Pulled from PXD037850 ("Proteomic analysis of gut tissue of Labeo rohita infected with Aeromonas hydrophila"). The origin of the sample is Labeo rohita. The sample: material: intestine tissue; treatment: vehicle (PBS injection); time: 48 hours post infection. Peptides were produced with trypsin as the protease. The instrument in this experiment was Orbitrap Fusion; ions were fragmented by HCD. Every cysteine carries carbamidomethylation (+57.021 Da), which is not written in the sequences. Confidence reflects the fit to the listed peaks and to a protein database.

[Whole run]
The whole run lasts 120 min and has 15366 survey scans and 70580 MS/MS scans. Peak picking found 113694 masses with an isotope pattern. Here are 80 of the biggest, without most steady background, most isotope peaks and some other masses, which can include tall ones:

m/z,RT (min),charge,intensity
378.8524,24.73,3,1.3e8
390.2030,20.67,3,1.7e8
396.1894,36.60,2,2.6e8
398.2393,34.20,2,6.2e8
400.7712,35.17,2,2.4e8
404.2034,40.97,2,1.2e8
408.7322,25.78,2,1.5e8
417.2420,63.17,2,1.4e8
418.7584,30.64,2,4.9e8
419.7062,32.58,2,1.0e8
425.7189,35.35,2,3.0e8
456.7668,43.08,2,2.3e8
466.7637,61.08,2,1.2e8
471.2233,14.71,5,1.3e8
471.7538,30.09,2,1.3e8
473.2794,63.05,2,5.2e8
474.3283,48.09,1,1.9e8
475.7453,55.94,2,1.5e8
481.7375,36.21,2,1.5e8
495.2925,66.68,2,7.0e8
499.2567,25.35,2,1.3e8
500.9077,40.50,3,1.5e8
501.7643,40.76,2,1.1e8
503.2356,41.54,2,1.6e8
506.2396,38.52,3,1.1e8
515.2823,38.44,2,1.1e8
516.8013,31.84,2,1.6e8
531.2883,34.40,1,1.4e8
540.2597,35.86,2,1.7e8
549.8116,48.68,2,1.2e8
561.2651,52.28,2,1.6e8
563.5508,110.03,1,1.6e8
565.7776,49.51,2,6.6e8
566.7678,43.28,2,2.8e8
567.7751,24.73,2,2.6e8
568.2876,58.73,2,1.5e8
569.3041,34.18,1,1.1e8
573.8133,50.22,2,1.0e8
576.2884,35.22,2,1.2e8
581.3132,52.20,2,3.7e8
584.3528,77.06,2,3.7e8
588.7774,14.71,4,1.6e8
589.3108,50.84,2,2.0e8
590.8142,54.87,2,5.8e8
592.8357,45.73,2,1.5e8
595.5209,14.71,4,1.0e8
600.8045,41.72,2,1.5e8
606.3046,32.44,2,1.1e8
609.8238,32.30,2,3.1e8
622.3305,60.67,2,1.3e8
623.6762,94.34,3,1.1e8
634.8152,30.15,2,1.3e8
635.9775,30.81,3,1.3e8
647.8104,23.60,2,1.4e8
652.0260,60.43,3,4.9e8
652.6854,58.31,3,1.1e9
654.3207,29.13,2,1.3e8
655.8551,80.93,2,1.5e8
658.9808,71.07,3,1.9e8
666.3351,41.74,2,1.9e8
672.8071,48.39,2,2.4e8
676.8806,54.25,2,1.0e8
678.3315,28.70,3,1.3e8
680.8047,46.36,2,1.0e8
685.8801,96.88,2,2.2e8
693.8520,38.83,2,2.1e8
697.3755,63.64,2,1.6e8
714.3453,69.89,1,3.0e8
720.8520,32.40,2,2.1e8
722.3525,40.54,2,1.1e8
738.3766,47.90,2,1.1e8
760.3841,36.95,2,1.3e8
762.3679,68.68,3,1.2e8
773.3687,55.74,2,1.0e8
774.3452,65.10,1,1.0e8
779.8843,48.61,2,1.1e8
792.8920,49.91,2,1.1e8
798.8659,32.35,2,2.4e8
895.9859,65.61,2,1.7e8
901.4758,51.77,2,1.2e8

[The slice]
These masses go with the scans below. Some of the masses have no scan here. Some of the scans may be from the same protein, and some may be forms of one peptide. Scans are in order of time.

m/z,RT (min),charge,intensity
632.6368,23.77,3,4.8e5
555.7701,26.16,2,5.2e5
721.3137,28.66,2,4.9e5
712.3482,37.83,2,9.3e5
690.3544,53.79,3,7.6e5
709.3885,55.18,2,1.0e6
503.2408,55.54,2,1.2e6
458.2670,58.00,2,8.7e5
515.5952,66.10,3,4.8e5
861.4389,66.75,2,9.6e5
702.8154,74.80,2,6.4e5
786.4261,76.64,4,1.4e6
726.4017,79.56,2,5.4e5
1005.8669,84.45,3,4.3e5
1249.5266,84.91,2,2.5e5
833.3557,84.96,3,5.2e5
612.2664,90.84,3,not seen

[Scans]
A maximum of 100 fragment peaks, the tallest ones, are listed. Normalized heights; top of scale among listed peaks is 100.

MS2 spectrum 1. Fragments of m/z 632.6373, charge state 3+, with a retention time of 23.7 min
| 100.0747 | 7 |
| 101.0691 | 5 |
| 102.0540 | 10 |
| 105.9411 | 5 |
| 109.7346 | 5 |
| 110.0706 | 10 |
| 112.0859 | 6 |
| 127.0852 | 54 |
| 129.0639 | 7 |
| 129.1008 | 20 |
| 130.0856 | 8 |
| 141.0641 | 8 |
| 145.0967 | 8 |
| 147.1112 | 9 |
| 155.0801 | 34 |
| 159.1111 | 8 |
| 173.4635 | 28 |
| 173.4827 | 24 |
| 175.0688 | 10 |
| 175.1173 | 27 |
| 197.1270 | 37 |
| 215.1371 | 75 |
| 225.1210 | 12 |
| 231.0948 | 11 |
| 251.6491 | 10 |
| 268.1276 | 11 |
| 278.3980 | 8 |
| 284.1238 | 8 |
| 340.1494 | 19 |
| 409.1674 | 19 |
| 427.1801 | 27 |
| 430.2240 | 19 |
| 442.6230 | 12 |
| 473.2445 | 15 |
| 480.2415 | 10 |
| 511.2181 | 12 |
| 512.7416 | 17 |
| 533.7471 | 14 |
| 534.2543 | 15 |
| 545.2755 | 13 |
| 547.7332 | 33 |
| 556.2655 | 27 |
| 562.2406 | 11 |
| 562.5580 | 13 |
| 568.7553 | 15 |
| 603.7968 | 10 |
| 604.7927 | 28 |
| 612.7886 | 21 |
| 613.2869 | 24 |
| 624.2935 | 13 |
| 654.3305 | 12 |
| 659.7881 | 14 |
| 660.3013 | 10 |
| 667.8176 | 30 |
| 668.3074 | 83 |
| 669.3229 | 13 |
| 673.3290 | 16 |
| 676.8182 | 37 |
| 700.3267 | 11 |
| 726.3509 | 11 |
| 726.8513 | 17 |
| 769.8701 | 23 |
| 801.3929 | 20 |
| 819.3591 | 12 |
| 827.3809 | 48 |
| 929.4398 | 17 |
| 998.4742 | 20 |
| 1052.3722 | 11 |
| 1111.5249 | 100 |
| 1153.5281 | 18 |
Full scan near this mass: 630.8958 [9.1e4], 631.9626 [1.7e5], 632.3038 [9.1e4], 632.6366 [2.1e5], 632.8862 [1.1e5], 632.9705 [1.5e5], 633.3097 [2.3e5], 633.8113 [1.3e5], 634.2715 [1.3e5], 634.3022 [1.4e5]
Best hit: ELDSVQASHQQQNQQR (confident, 99%)
From: Sarcolemmal membrane-associated-like isoform X1 (ROHU_022963, A0A498N487)
Ion assignments: 101.0691 = imm(Q); 102.0540 = a1; 110.0706 = imm(H); 112.0859 = imm(R-NH3); 175.1173 = y1; 215.1371 = a2; 225.1210 = b2-H2O; 340.1494 = b3-H2O; 427.1801 = b4-H2O; 533.7471 = y8++; 545.2755 = y4; 568.7553 = y9-NH3++; 612.7886 = y10++; 613.2869 = y10++ M+1; 667.8176 = y11-H2O++; 668.3074 = y11-NH3++; 673.3290 = y5; 676.8182 = y11++; 726.3509 = y12++; 726.8513 = y12++ M+1; 769.8701 = y13++; 801.3929 = y6; 827.3809 = y14++; 929.4398 = y7; 1153.5281 = y9

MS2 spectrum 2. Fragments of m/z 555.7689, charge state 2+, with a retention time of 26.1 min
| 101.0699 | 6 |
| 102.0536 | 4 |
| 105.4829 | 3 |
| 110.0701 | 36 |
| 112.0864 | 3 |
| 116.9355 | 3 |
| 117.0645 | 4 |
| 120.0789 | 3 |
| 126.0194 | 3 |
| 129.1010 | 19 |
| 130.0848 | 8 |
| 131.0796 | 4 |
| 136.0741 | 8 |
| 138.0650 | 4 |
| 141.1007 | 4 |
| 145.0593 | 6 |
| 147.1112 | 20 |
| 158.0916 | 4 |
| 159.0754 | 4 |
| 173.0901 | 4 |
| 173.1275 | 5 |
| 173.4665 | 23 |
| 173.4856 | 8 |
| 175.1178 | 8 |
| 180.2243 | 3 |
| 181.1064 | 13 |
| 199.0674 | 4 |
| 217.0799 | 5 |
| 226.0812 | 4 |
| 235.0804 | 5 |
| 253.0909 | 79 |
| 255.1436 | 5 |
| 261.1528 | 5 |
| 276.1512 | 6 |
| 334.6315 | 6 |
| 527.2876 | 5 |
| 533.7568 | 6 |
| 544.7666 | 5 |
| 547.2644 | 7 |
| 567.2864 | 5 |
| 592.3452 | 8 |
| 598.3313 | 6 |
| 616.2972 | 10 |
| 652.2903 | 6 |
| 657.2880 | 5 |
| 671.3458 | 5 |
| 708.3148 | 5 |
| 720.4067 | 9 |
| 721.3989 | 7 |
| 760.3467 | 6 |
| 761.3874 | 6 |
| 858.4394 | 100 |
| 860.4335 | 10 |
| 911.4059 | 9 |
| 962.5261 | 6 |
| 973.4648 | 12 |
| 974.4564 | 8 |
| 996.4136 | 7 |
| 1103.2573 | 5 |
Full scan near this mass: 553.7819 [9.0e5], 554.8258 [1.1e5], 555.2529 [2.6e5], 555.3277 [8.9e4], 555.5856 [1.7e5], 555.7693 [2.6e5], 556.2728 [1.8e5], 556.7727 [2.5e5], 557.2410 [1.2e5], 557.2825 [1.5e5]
Best hit: HDPYAAPSPR (confident, 99%)
From: RNA-binding protein 14 (ROHU_020560, A0A498ND29)
Ion assignments: 110.0701 = imm(H); 112.0864 = imm(R-NH3); 136.0741 = imm(Y); 158.0916 = y1-NH3; 175.1178 = y1; 235.0804 = b2-H2O; 253.0909 = b2; 255.1436 = y2-NH3; 527.2876 = y5; 598.3313 = y6; 761.3874 = y7; 858.4394 = y8; 973.4648 = y9

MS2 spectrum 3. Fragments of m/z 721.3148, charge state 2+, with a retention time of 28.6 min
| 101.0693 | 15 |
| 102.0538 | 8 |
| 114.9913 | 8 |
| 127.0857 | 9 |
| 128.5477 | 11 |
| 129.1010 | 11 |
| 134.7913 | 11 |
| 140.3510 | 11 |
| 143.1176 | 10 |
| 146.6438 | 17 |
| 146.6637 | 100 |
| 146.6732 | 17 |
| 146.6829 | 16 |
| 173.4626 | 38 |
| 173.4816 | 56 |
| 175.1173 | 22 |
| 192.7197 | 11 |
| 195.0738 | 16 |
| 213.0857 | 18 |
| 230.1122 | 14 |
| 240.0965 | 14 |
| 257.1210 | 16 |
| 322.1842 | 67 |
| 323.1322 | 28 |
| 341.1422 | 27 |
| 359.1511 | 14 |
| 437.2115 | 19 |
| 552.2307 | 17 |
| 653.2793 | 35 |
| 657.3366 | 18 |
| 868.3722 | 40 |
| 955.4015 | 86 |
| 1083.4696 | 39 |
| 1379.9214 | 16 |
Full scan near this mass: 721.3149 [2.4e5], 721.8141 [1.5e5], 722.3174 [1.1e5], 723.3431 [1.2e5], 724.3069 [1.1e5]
Best hit: ETQQSSQTDDFR (confident, 99%)
From: Mitochondrial import inner membrane translocase subunit Tim17-A (H4Q32_023425, A0ABQ8M995)
Ion assignments: 101.0693 = imm(Q); 102.0538 = a1; 175.1173 = y1; 213.0857 = b2-H2O; 230.1122 = int TQ; 257.1210 = int QQ; 322.1842 = y2; 341.1422 = b3-H2O; 359.1511 = b3; 437.2115 = y3; 552.2307 = y4; 653.2793 = y5; 868.3722 = y7; 955.4015 = y8; 1083.4696 = y9

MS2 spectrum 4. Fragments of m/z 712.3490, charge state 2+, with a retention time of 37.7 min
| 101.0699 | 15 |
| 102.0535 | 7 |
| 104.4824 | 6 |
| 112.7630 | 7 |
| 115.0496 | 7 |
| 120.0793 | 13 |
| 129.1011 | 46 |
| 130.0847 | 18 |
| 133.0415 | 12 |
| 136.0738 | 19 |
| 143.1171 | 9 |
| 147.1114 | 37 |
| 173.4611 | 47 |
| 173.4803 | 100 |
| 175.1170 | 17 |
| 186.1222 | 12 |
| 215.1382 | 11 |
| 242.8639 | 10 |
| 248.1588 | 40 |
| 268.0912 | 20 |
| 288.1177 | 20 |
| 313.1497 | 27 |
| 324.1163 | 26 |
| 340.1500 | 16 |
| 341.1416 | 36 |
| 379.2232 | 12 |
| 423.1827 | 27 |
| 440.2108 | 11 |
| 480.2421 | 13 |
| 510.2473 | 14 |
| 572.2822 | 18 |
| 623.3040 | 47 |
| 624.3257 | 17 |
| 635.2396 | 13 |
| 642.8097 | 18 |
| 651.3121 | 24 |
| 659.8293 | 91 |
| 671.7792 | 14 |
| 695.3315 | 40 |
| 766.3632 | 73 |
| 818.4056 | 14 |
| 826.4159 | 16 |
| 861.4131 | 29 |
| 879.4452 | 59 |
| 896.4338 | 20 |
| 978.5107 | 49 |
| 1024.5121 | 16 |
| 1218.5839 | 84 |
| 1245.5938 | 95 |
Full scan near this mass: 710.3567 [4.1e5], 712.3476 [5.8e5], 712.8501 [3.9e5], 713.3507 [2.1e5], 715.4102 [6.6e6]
Best hit: no peptide assigned

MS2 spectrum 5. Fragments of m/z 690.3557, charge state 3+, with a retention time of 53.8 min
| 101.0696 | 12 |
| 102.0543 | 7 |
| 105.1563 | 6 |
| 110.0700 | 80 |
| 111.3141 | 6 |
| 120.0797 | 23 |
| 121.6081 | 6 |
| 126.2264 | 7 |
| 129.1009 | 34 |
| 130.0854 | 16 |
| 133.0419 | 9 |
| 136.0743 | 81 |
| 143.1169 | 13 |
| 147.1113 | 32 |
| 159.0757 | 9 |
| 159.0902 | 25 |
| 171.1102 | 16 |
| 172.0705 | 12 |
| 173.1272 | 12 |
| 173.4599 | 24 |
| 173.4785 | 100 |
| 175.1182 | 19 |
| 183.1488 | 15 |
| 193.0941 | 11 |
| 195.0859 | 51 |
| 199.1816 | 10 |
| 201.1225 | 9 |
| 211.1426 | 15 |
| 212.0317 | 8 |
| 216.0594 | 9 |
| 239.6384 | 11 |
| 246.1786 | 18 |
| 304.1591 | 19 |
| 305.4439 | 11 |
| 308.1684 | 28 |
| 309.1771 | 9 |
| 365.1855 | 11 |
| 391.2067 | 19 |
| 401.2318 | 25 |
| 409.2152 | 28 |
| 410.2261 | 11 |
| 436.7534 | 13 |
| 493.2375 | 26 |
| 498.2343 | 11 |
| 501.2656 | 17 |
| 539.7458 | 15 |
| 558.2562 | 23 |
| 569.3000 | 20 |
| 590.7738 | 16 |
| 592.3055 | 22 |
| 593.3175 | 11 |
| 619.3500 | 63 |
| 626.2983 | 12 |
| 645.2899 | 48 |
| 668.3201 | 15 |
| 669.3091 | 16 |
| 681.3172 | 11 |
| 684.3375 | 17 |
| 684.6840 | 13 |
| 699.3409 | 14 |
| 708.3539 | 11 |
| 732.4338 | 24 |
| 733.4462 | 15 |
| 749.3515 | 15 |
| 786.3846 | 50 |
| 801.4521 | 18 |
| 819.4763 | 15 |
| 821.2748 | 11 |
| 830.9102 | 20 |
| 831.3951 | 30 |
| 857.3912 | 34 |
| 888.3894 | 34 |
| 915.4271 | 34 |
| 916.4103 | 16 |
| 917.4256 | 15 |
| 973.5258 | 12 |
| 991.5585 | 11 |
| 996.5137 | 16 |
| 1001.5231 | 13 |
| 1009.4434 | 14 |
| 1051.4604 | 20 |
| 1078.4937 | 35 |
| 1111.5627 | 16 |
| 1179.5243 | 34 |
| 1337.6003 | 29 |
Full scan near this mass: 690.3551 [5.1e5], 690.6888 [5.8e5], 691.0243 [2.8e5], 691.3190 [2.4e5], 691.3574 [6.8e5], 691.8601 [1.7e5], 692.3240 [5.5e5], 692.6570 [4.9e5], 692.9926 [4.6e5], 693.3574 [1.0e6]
Best hit: HGITPLLSATYEGHVSCVK (confident, 99%)
From: Myotrophin (ROHU_020236, A0A498NCM4)
Ion assignments: 102.0543 = imm(E); 110.0700 = imm(H); 129.1009 = y1-H2O; 130.0854 = y1-NH3; 133.0419 = imm(C(cam)); 136.0743 = imm(Y); 143.1169 = int GI-CO; 147.1113 = y1; 159.0757 = int SA; 171.1102 = int GI; 173.1272 = int LS-CO; 183.1488 = int PL-CO; 195.0859 = b2; 201.1225 = int LS; 211.1426 = int PL; 246.1786 = y2; 308.1684 = b3; 365.1855 = y6++; 391.2067 = b4-H2O; 401.2318 = b8-H2O++; 409.2152 = b4; 436.7534 = b9-H2O++; 493.2375 = y4; 539.7458 = y9++; 592.3055 = y5; 619.3500 = b6; 669.3091 = y12++; 684.3375 = p-H2O+++; 732.4338 = b7; 786.3846 = y7; 801.4521 = b8-H2O; 830.9102 = y15++; 915.4271 = y8; 1078.4937 = y9; 1179.5243 = y10; 1337.6003 = y12

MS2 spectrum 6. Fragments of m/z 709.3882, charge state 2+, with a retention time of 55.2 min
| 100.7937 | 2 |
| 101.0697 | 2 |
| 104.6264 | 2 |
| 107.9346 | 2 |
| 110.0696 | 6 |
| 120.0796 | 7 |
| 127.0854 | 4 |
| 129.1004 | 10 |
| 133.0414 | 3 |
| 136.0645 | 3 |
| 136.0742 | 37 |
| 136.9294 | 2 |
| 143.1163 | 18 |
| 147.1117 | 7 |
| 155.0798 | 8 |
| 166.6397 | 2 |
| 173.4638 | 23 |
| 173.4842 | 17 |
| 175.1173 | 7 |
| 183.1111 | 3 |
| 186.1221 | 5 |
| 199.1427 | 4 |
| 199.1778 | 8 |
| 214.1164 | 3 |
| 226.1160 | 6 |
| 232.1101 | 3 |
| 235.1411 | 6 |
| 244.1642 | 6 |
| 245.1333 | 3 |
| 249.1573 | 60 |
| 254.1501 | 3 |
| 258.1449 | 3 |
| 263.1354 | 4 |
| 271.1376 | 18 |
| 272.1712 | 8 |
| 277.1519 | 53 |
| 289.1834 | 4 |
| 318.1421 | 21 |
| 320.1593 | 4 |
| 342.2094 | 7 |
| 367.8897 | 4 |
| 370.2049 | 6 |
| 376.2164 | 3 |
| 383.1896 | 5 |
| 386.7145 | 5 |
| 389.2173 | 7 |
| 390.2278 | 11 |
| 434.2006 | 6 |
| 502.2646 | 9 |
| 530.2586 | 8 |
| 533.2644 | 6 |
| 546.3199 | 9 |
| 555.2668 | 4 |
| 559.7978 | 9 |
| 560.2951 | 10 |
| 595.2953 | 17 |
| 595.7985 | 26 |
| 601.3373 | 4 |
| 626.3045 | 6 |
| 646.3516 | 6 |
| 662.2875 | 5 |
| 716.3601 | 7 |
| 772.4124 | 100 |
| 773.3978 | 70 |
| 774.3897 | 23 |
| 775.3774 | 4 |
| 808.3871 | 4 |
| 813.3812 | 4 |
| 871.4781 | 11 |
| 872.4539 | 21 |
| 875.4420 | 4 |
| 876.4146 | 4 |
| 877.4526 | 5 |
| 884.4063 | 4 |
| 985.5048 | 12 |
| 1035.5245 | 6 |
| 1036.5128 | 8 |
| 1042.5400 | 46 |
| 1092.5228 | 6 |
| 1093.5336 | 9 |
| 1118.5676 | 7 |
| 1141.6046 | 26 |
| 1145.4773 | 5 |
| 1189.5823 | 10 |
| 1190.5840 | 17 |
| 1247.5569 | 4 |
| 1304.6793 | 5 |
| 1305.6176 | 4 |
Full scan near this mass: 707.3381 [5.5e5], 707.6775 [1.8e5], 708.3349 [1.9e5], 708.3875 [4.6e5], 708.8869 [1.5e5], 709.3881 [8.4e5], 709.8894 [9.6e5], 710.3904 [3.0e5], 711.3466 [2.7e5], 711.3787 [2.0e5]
Best hit: IYVGNVPEGVTAAK (confident, 99%)
From: RNA-binding protein 14 (ROHU_020560, A0A498ND29)
Ion assignments: 129.1004 = y1-H2O; 136.0742 = imm(Y); 147.1117 = y1; 186.1221 = int NV-CO; 214.1164 = int NV; 235.1411 = int YV-CO; 249.1573 = a2; 263.1354 = int YV; 271.1376 = int VGN; 277.1519 = b2; 289.1834 = y3; 320.1593 = int YVG; 370.2049 = int VGNV; 376.2164 = b3; 383.1896 = int VPEG; 386.7145 = y8++; 390.2278 = y4; 434.2006 = int YVGN; 530.2586 = b5-NH3; 546.3199 = y6; 646.3516 = b6; 772.4124 = y8; 871.4781 = y9; 872.4539 = b8; 985.5048 = y10; 1042.5400 = y11; 1141.6046 = y12; 1304.6793 = y13

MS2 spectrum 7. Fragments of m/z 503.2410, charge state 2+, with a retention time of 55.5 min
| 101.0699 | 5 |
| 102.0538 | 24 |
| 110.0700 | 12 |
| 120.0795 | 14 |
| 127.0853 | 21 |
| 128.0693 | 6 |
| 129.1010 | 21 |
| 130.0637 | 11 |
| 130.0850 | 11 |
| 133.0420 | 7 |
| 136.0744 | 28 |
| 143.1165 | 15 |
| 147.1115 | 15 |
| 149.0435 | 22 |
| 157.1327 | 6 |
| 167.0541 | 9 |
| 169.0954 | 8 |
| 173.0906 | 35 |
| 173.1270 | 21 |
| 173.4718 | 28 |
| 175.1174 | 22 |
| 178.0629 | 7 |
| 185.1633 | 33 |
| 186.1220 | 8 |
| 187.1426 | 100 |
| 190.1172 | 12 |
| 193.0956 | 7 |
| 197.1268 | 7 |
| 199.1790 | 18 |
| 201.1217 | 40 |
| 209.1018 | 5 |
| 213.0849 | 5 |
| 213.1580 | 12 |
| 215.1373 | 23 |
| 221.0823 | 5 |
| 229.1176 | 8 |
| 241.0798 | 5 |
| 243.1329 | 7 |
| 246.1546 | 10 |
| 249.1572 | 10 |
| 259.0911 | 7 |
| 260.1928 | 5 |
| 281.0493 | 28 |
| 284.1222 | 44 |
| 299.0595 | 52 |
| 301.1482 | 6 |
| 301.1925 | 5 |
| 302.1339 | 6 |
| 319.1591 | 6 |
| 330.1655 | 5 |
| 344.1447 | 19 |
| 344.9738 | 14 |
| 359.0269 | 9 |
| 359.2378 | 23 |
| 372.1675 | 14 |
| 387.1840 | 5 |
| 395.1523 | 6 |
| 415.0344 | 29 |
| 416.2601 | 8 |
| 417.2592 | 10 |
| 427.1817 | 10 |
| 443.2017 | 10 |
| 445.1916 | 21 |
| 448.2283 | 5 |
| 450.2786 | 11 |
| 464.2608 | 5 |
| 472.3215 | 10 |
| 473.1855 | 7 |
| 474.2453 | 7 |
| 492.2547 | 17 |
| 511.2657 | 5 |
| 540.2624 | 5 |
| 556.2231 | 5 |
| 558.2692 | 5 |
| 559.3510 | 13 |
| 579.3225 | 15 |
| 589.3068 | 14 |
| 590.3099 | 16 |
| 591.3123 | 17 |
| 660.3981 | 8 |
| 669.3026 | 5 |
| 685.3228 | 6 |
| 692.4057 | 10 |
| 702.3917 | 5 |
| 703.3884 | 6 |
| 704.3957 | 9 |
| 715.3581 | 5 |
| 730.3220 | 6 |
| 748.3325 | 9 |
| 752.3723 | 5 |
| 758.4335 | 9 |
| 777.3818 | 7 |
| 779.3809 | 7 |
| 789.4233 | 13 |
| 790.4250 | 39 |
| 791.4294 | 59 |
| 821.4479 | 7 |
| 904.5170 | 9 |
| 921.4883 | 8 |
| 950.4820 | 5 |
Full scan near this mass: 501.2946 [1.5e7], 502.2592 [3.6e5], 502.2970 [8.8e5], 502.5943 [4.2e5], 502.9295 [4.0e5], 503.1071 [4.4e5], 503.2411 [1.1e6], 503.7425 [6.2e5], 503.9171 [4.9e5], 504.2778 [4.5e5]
Best hit: TDLDDIGEK (unlikely, 35%)
From: ALX homeobox protein 1 (ROHU_026443, A0A498LVW0), if the peptide is right
Ion assignments: 102.0538 = imm(E); 129.1010 = y1-H2O; 130.0850 = y1-NH3; 147.1115 = y1; 330.1655 = b3; 427.1817 = b4-H2O; 445.1916 = b4; 730.3220 = b7

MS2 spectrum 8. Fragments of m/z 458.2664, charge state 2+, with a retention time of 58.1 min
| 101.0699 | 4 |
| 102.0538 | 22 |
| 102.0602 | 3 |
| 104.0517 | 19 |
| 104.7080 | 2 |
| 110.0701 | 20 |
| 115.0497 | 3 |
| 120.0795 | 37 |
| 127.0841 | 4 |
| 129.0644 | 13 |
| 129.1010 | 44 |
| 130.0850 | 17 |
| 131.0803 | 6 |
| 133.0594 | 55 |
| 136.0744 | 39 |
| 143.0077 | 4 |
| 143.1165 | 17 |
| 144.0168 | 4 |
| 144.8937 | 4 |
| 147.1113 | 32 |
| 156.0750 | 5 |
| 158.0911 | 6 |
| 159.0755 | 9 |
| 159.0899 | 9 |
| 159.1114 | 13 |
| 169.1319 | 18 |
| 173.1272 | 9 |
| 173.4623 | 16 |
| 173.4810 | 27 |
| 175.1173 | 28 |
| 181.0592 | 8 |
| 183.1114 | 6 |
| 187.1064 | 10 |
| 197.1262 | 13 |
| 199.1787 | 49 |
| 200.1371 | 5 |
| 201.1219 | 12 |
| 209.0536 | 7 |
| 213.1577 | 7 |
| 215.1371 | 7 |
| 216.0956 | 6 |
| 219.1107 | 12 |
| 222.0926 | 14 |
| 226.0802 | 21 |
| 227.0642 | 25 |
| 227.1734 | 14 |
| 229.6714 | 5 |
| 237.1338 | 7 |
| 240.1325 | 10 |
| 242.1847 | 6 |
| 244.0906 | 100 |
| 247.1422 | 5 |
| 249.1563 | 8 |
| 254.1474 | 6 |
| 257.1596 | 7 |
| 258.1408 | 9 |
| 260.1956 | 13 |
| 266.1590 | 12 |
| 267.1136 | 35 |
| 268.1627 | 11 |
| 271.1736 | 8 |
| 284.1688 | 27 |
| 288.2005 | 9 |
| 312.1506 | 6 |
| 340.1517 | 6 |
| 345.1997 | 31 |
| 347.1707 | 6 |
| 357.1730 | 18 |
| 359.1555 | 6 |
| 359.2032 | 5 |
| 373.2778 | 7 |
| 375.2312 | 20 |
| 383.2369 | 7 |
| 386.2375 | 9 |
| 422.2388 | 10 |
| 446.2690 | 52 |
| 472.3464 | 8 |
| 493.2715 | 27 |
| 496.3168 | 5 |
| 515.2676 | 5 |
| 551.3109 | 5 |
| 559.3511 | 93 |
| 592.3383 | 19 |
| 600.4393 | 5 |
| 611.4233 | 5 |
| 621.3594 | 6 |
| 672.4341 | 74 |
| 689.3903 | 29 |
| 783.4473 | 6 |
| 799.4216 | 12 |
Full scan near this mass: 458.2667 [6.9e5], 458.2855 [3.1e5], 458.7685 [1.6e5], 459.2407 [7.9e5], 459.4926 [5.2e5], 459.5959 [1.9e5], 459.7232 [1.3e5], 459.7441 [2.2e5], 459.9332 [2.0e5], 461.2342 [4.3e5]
Best hit: DQLLASIR (confident, 99%)
From: Mitochondrial import inner membrane translocase subunit Tim17-A (H4Q32_023425, A0ABQ8M995)
Ion assignments: 101.0699 = imm(Q); 158.0911 = y1-NH3; 175.1173 = y1; 216.0956 = a2; 226.0802 = b2-H2O; 227.0642 = b2-NH3; 244.0906 = b2; 271.1736 = y2-NH3; 288.2005 = y2; 357.1730 = b3; 375.2312 = y3; 446.2690 = y4; 559.3511 = y5; 672.4341 = y6

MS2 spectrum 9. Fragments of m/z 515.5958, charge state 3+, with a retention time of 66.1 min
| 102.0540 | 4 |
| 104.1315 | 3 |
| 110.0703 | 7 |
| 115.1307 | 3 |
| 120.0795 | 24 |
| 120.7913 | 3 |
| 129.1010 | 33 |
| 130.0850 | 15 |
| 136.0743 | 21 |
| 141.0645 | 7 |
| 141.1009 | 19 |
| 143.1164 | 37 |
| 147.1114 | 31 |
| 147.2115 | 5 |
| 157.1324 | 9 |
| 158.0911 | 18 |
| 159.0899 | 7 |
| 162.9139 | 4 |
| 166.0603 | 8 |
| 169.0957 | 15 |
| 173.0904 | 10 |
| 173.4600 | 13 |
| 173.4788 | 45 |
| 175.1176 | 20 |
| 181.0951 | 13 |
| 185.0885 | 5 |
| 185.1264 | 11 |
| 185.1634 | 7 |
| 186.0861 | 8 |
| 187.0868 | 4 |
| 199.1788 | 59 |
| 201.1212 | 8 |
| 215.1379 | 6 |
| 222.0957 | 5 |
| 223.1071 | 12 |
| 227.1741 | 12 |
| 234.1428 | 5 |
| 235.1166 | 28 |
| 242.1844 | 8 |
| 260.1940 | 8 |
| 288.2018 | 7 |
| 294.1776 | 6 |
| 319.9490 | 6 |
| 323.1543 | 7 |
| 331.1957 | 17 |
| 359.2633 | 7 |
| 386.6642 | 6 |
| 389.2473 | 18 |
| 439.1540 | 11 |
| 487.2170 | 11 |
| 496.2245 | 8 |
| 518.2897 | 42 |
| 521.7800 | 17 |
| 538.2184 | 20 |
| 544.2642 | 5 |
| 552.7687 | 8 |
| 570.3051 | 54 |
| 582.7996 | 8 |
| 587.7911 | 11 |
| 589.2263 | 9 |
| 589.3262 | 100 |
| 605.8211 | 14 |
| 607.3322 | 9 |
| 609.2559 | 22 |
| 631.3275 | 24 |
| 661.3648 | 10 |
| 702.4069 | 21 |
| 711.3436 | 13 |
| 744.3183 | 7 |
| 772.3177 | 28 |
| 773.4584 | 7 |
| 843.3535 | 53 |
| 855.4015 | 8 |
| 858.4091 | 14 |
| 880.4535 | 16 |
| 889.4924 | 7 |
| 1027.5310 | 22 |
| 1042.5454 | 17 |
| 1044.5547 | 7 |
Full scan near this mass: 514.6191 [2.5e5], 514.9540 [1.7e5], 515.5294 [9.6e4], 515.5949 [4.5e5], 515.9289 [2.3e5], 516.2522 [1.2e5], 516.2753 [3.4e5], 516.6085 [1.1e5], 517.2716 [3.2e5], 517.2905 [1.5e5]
Best hit: ADDHVAYAIAETLR (confident, 99%)
From: Mitochondrial import inner membrane translocase subunit Tim17-A (H4Q32_023425, A0ABQ8M995)
Ion assignments: 102.0540 = imm(E); 110.0703 = imm(H); 136.0743 = imm(Y); 158.0911 = y1-NH3; 175.1176 = y1; 288.2018 = y2; 386.6642 = b7++; 389.2473 = y3; 439.1540 = b4; 518.2897 = y4; 538.2184 = b5; 589.3262 = y5; 609.2559 = b6; 702.4069 = y6; 772.3177 = b7; 773.4584 = y7; 843.3535 = b8

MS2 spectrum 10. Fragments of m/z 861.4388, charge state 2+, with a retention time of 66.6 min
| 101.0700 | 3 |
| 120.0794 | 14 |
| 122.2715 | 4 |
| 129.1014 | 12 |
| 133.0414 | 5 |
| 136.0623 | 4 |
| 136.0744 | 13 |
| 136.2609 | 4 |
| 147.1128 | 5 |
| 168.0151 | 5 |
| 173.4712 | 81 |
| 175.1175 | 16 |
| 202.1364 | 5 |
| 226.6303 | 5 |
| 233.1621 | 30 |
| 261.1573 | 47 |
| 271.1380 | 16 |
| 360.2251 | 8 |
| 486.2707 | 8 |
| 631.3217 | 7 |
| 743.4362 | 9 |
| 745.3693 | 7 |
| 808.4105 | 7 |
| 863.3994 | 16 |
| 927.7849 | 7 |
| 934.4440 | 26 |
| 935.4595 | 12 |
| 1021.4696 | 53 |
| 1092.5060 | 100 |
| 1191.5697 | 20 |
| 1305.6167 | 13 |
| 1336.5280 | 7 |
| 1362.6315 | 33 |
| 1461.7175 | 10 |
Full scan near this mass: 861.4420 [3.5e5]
Best hit: IFVGNVASATTEDELR (confident, 99%)
From: RNA-binding protein 14 (ROHU_020560, A0A498ND29)
Ion assignments: 120.0794 = imm(F); 175.1175 = y1; 233.1621 = a2; 261.1573 = b2; 271.1380 = int VGN; 360.2251 = b3; 863.3994 = y7; 934.4440 = y8; 1021.4696 = y9; 1092.5060 = y10; 1191.5697 = y11; 1305.6167 = b13; 1362.6315 = y13; 1461.7175 = y14

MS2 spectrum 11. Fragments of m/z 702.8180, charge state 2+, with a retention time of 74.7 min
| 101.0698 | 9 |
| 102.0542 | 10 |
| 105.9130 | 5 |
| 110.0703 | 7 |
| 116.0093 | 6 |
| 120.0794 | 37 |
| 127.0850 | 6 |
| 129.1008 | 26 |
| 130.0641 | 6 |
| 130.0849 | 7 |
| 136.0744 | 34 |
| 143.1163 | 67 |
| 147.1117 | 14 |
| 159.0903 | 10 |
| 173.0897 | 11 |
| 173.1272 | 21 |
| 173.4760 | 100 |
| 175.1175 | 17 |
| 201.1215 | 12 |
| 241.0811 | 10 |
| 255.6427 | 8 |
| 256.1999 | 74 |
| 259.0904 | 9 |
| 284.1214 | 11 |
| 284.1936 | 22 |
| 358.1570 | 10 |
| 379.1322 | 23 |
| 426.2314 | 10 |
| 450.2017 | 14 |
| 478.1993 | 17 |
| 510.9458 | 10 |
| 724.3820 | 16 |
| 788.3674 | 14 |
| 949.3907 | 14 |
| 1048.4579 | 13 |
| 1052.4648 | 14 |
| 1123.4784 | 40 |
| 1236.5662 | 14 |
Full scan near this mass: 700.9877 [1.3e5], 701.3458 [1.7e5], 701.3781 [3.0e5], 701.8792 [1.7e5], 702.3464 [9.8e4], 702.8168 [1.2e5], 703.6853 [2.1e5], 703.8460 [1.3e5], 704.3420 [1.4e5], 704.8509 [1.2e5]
Best hit: none found

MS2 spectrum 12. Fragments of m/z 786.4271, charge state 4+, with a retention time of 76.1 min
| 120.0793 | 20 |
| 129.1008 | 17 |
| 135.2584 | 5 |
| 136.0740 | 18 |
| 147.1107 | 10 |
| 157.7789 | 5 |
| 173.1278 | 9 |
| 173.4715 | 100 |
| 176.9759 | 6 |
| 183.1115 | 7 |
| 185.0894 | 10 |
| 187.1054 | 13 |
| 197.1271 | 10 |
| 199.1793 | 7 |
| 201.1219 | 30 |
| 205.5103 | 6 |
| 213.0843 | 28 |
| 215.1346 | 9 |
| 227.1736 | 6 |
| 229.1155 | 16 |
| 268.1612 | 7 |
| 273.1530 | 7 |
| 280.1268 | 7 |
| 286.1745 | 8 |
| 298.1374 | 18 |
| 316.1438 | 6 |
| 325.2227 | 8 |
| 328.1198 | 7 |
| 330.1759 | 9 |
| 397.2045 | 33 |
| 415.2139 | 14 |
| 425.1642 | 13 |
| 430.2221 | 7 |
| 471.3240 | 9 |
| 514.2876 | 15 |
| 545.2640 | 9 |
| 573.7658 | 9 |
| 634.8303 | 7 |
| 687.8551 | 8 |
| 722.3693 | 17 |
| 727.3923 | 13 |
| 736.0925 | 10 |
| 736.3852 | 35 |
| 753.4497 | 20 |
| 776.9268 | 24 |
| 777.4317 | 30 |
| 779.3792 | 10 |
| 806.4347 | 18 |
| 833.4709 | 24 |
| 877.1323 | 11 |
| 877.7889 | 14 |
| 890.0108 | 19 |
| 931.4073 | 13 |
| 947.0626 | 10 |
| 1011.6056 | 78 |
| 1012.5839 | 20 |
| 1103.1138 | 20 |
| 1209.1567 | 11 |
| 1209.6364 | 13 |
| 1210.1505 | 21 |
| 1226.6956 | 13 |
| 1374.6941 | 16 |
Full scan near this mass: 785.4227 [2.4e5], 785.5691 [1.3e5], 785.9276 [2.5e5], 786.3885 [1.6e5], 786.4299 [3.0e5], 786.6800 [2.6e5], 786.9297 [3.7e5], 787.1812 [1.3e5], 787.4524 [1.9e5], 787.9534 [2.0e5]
Best hit: EVSVVPDPDPSEIIIVDQTDLKPNAPVKK (probable, 90%)
From: Mitochondrial import inner membrane translocase subunit Tim17-A (H4Q32_023425, A0ABQ8M995)
Ion assignments: 129.1008 = y1-H2O; 147.1107 = y1; 157.7789 = y4+++; 201.1219 = a2; 229.1155 = b2; 268.1612 = int APV; 286.1745 = int VSV; 298.1374 = b3-H2O; 316.1438 = b3; 397.2045 = b4-H2O; 415.2139 = b4; 425.1642 = int PDPD; 471.3240 = y4; 727.3923 = y13++; 753.4497 = y7; 776.9268 = y14++; 777.4317 = y14++ M+1; 806.4347 = y22+++; 833.4709 = y15++; 877.1323 = y24+++; 890.0108 = y16++; 1103.1138 = y20++; 1209.1567 = y22++

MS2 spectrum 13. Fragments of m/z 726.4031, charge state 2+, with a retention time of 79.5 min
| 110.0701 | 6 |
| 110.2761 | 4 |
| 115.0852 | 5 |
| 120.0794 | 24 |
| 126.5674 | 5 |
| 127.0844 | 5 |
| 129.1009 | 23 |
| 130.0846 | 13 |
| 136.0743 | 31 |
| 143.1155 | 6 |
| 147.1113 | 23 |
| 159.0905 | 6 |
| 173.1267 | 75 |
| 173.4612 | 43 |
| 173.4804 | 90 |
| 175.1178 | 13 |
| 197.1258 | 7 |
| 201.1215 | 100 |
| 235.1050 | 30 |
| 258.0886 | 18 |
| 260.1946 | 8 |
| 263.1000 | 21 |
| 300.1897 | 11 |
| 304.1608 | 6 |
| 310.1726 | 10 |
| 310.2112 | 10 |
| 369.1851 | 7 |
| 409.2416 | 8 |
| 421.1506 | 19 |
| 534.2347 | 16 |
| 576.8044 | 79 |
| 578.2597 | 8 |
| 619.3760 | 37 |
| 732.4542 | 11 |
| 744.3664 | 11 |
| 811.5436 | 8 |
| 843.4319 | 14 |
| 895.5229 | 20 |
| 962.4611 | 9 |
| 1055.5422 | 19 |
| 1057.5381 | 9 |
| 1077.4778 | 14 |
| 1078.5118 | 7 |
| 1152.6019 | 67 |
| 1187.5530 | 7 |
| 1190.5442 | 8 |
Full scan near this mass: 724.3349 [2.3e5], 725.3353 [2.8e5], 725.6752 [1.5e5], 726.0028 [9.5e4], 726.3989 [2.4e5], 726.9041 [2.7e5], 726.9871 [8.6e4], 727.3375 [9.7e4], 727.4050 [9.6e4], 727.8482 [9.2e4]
Best hit: TVVPCYLPIVYK (confident, 99%)
From: coproporphyrinogen oxidase (H4Q32_007456, A0ABQ8MGC8)
Ion assignments: 129.1009 = y1-H2O; 130.0846 = y1-NH3; 136.0743 = imm(Y); 147.1113 = y1; 173.1267 = a2; 197.1258 = int VP; 201.1215 = b2; 258.0886 = int PC; 300.1897 = b3; 310.1726 = y2; 310.2112 = int PIV; 409.2416 = y3; 421.1506 = int PCY; 534.2347 = int PCYL; 576.8044 = y9++; 619.3760 = y5; 732.4542 = y6; 744.3664 = int PCYLPI; 895.5229 = y7; 1055.5422 = y8; 1152.6019 = y9

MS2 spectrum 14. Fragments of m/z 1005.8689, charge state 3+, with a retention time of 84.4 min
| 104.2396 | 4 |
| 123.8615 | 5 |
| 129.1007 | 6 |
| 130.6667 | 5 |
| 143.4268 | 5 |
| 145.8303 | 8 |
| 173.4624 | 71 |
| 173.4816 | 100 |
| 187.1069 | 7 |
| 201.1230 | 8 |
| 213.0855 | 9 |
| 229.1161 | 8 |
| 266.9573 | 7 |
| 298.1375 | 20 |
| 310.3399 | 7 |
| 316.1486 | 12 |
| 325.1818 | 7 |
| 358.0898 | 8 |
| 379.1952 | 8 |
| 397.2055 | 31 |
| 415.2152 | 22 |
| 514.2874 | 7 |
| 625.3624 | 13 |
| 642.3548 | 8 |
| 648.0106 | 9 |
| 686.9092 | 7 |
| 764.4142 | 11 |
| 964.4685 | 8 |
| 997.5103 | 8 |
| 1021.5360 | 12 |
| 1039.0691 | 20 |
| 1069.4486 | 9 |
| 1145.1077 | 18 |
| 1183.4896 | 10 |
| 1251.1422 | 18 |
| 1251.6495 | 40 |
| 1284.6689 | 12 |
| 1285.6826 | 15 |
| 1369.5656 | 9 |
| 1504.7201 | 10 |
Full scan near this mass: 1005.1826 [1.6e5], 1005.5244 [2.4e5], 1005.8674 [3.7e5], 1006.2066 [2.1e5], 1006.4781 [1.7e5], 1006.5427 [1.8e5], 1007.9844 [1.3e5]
Best hit: EVSVVPDPDPSEIIIVDQTDLKPNAPVK isolated at M+1 (probable, 90%)
From: Mitochondrial import inner membrane translocase subunit Tim17-A (H4Q32_023425, A0ABQ8M995)
Ion assignments: 129.1007 = y1-H2O; 201.1230 = a2; 229.1161 = b2; 298.1375 = b3-H2O; 316.1486 = b3; 397.2055 = b4-H2O; 415.2152 = b4; 514.2874 = b5; 625.3624 = y6; 1039.0691 = y19++; 1145.1077 = y21++; 1251.1422 = y23++; 1251.6495 = y23++ M+1

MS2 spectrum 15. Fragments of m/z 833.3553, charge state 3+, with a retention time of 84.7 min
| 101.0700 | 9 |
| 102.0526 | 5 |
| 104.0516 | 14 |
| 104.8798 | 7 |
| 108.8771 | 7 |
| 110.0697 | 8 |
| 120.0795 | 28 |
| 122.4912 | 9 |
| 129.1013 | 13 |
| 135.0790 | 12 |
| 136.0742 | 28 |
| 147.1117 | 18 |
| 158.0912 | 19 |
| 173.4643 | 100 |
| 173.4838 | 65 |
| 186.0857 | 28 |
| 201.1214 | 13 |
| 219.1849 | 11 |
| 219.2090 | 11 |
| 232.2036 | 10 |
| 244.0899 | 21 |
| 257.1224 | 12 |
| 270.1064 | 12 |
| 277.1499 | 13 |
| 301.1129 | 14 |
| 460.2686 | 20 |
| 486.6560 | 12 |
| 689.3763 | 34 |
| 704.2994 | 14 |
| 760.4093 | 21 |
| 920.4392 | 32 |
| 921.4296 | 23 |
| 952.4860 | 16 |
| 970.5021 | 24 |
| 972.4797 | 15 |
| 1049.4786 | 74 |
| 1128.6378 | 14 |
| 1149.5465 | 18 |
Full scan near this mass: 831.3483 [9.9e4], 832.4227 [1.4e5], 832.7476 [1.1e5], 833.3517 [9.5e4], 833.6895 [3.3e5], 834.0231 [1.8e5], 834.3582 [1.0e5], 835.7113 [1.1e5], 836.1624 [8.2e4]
Best hit: NADMSEEMQQDAVECATQALEK (probable, 90%)
From: Dynein light chain (H4Q32_007705, A0ABQ8MGG5)
Ion assignments: 101.0700 = imm(Q); 102.0526 = imm(E); 104.0516 = imm(M); 129.1013 = y1-H2O; 147.1117 = y1; 158.0912 = a2; 186.0857 = b2; 301.1129 = b3; 460.2686 = y4; 689.3763 = y6; 760.4093 = y7; 920.4392 = y8; 1049.4786 = y9

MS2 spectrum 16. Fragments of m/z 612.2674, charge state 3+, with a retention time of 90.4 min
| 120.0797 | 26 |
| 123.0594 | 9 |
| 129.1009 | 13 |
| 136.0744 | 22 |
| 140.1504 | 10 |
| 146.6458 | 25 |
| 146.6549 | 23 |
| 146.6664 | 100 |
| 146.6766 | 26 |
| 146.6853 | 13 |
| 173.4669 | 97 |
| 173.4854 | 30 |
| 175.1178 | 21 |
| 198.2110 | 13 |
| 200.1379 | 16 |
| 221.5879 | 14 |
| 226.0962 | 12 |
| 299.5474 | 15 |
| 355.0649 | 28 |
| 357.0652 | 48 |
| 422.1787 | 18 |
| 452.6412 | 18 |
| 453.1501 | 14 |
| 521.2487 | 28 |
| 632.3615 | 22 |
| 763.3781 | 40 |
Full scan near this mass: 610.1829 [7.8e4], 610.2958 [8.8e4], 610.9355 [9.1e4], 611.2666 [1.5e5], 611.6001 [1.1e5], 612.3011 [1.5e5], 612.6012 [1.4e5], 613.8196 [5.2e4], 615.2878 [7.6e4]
Best hit: none found

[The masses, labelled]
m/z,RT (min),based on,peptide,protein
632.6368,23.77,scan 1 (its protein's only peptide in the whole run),ELDSVQASHQQQNQQR,Sarcolemmal membrane-associated-like isoform X1 (A0A498N487) (rests on one peptide)
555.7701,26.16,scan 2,HDPYAAPSPR,RNA-binding protein 14 (A0A498ND29)
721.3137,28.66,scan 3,ETQQSSQTDDFR,Mitochondrial import inner membrane translocase subunit Tim17-A (A0ABQ8M995)
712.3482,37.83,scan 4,unknown,-
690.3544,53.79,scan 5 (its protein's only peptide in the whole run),HGITPLLSATYEGHVSCVK,Myotrophin (A0A498NCM4) (rests on one peptide)
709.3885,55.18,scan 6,IYVGNVPEGVTAAK,RNA-binding protein 14 (A0A498ND29)
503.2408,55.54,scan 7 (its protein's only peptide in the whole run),TDLDDIGEK (only a guess),"ALX homeobox protein 1 (A0A498LVW0), if the peptide is right (rests on one peptide)"
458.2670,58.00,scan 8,DQLLASIR,Mitochondrial import inner membrane translocase subunit Tim17-A (A0ABQ8M995)
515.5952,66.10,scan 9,ADDHVAYAIAETLR,Mitochondrial import inner membrane translocase subunit Tim17-A (A0ABQ8M995)
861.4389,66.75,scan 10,IFVGNVASATTEDELR,RNA-binding protein 14 (A0A498ND29)
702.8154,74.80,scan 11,unknown,-
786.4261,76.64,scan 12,EVSVVPDPDPSEIIIVDQTDLKPNAPVKK,Mitochondrial import inner membrane translocase subunit Tim17-A (A0ABQ8M995)
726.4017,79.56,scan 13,TVVPCYLPIVYK,coproporphyrinogen oxidase (A0ABQ8MGC8)
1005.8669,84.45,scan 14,EVSVVPDPDPSEIIIVDQTDLKPNAPVK isolated at M+1,Mitochondrial import inner membrane translocase subunit Tim17-A (A0ABQ8M995)
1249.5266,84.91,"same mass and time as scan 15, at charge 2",NADMSEEMQQDAVECATQALEK,Dynein light chain (A0ABQ8MGG5)
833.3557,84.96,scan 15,NADMSEEMQQDAVECATQALEK,Dynein light chain (A0ABQ8MGG5)
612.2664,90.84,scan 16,unknown,-

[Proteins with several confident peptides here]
- Scans 2, 6 and 10: 3 peptides of RNA-binding protein 14 (ROHU_020560, A0A498ND29). These scans cover residues 4-19, 80-93 and 219-228 of its 331 residues.
- Scans 3, 8, 9, 12 and 14: 5 peptides of Mitochondrial import inner membrane translocase subunit Tim17-A (H4Q32_023425, A0ABQ8M995). These scans cover residues 40-80, 437-450 and 660-667 of its 958 residues.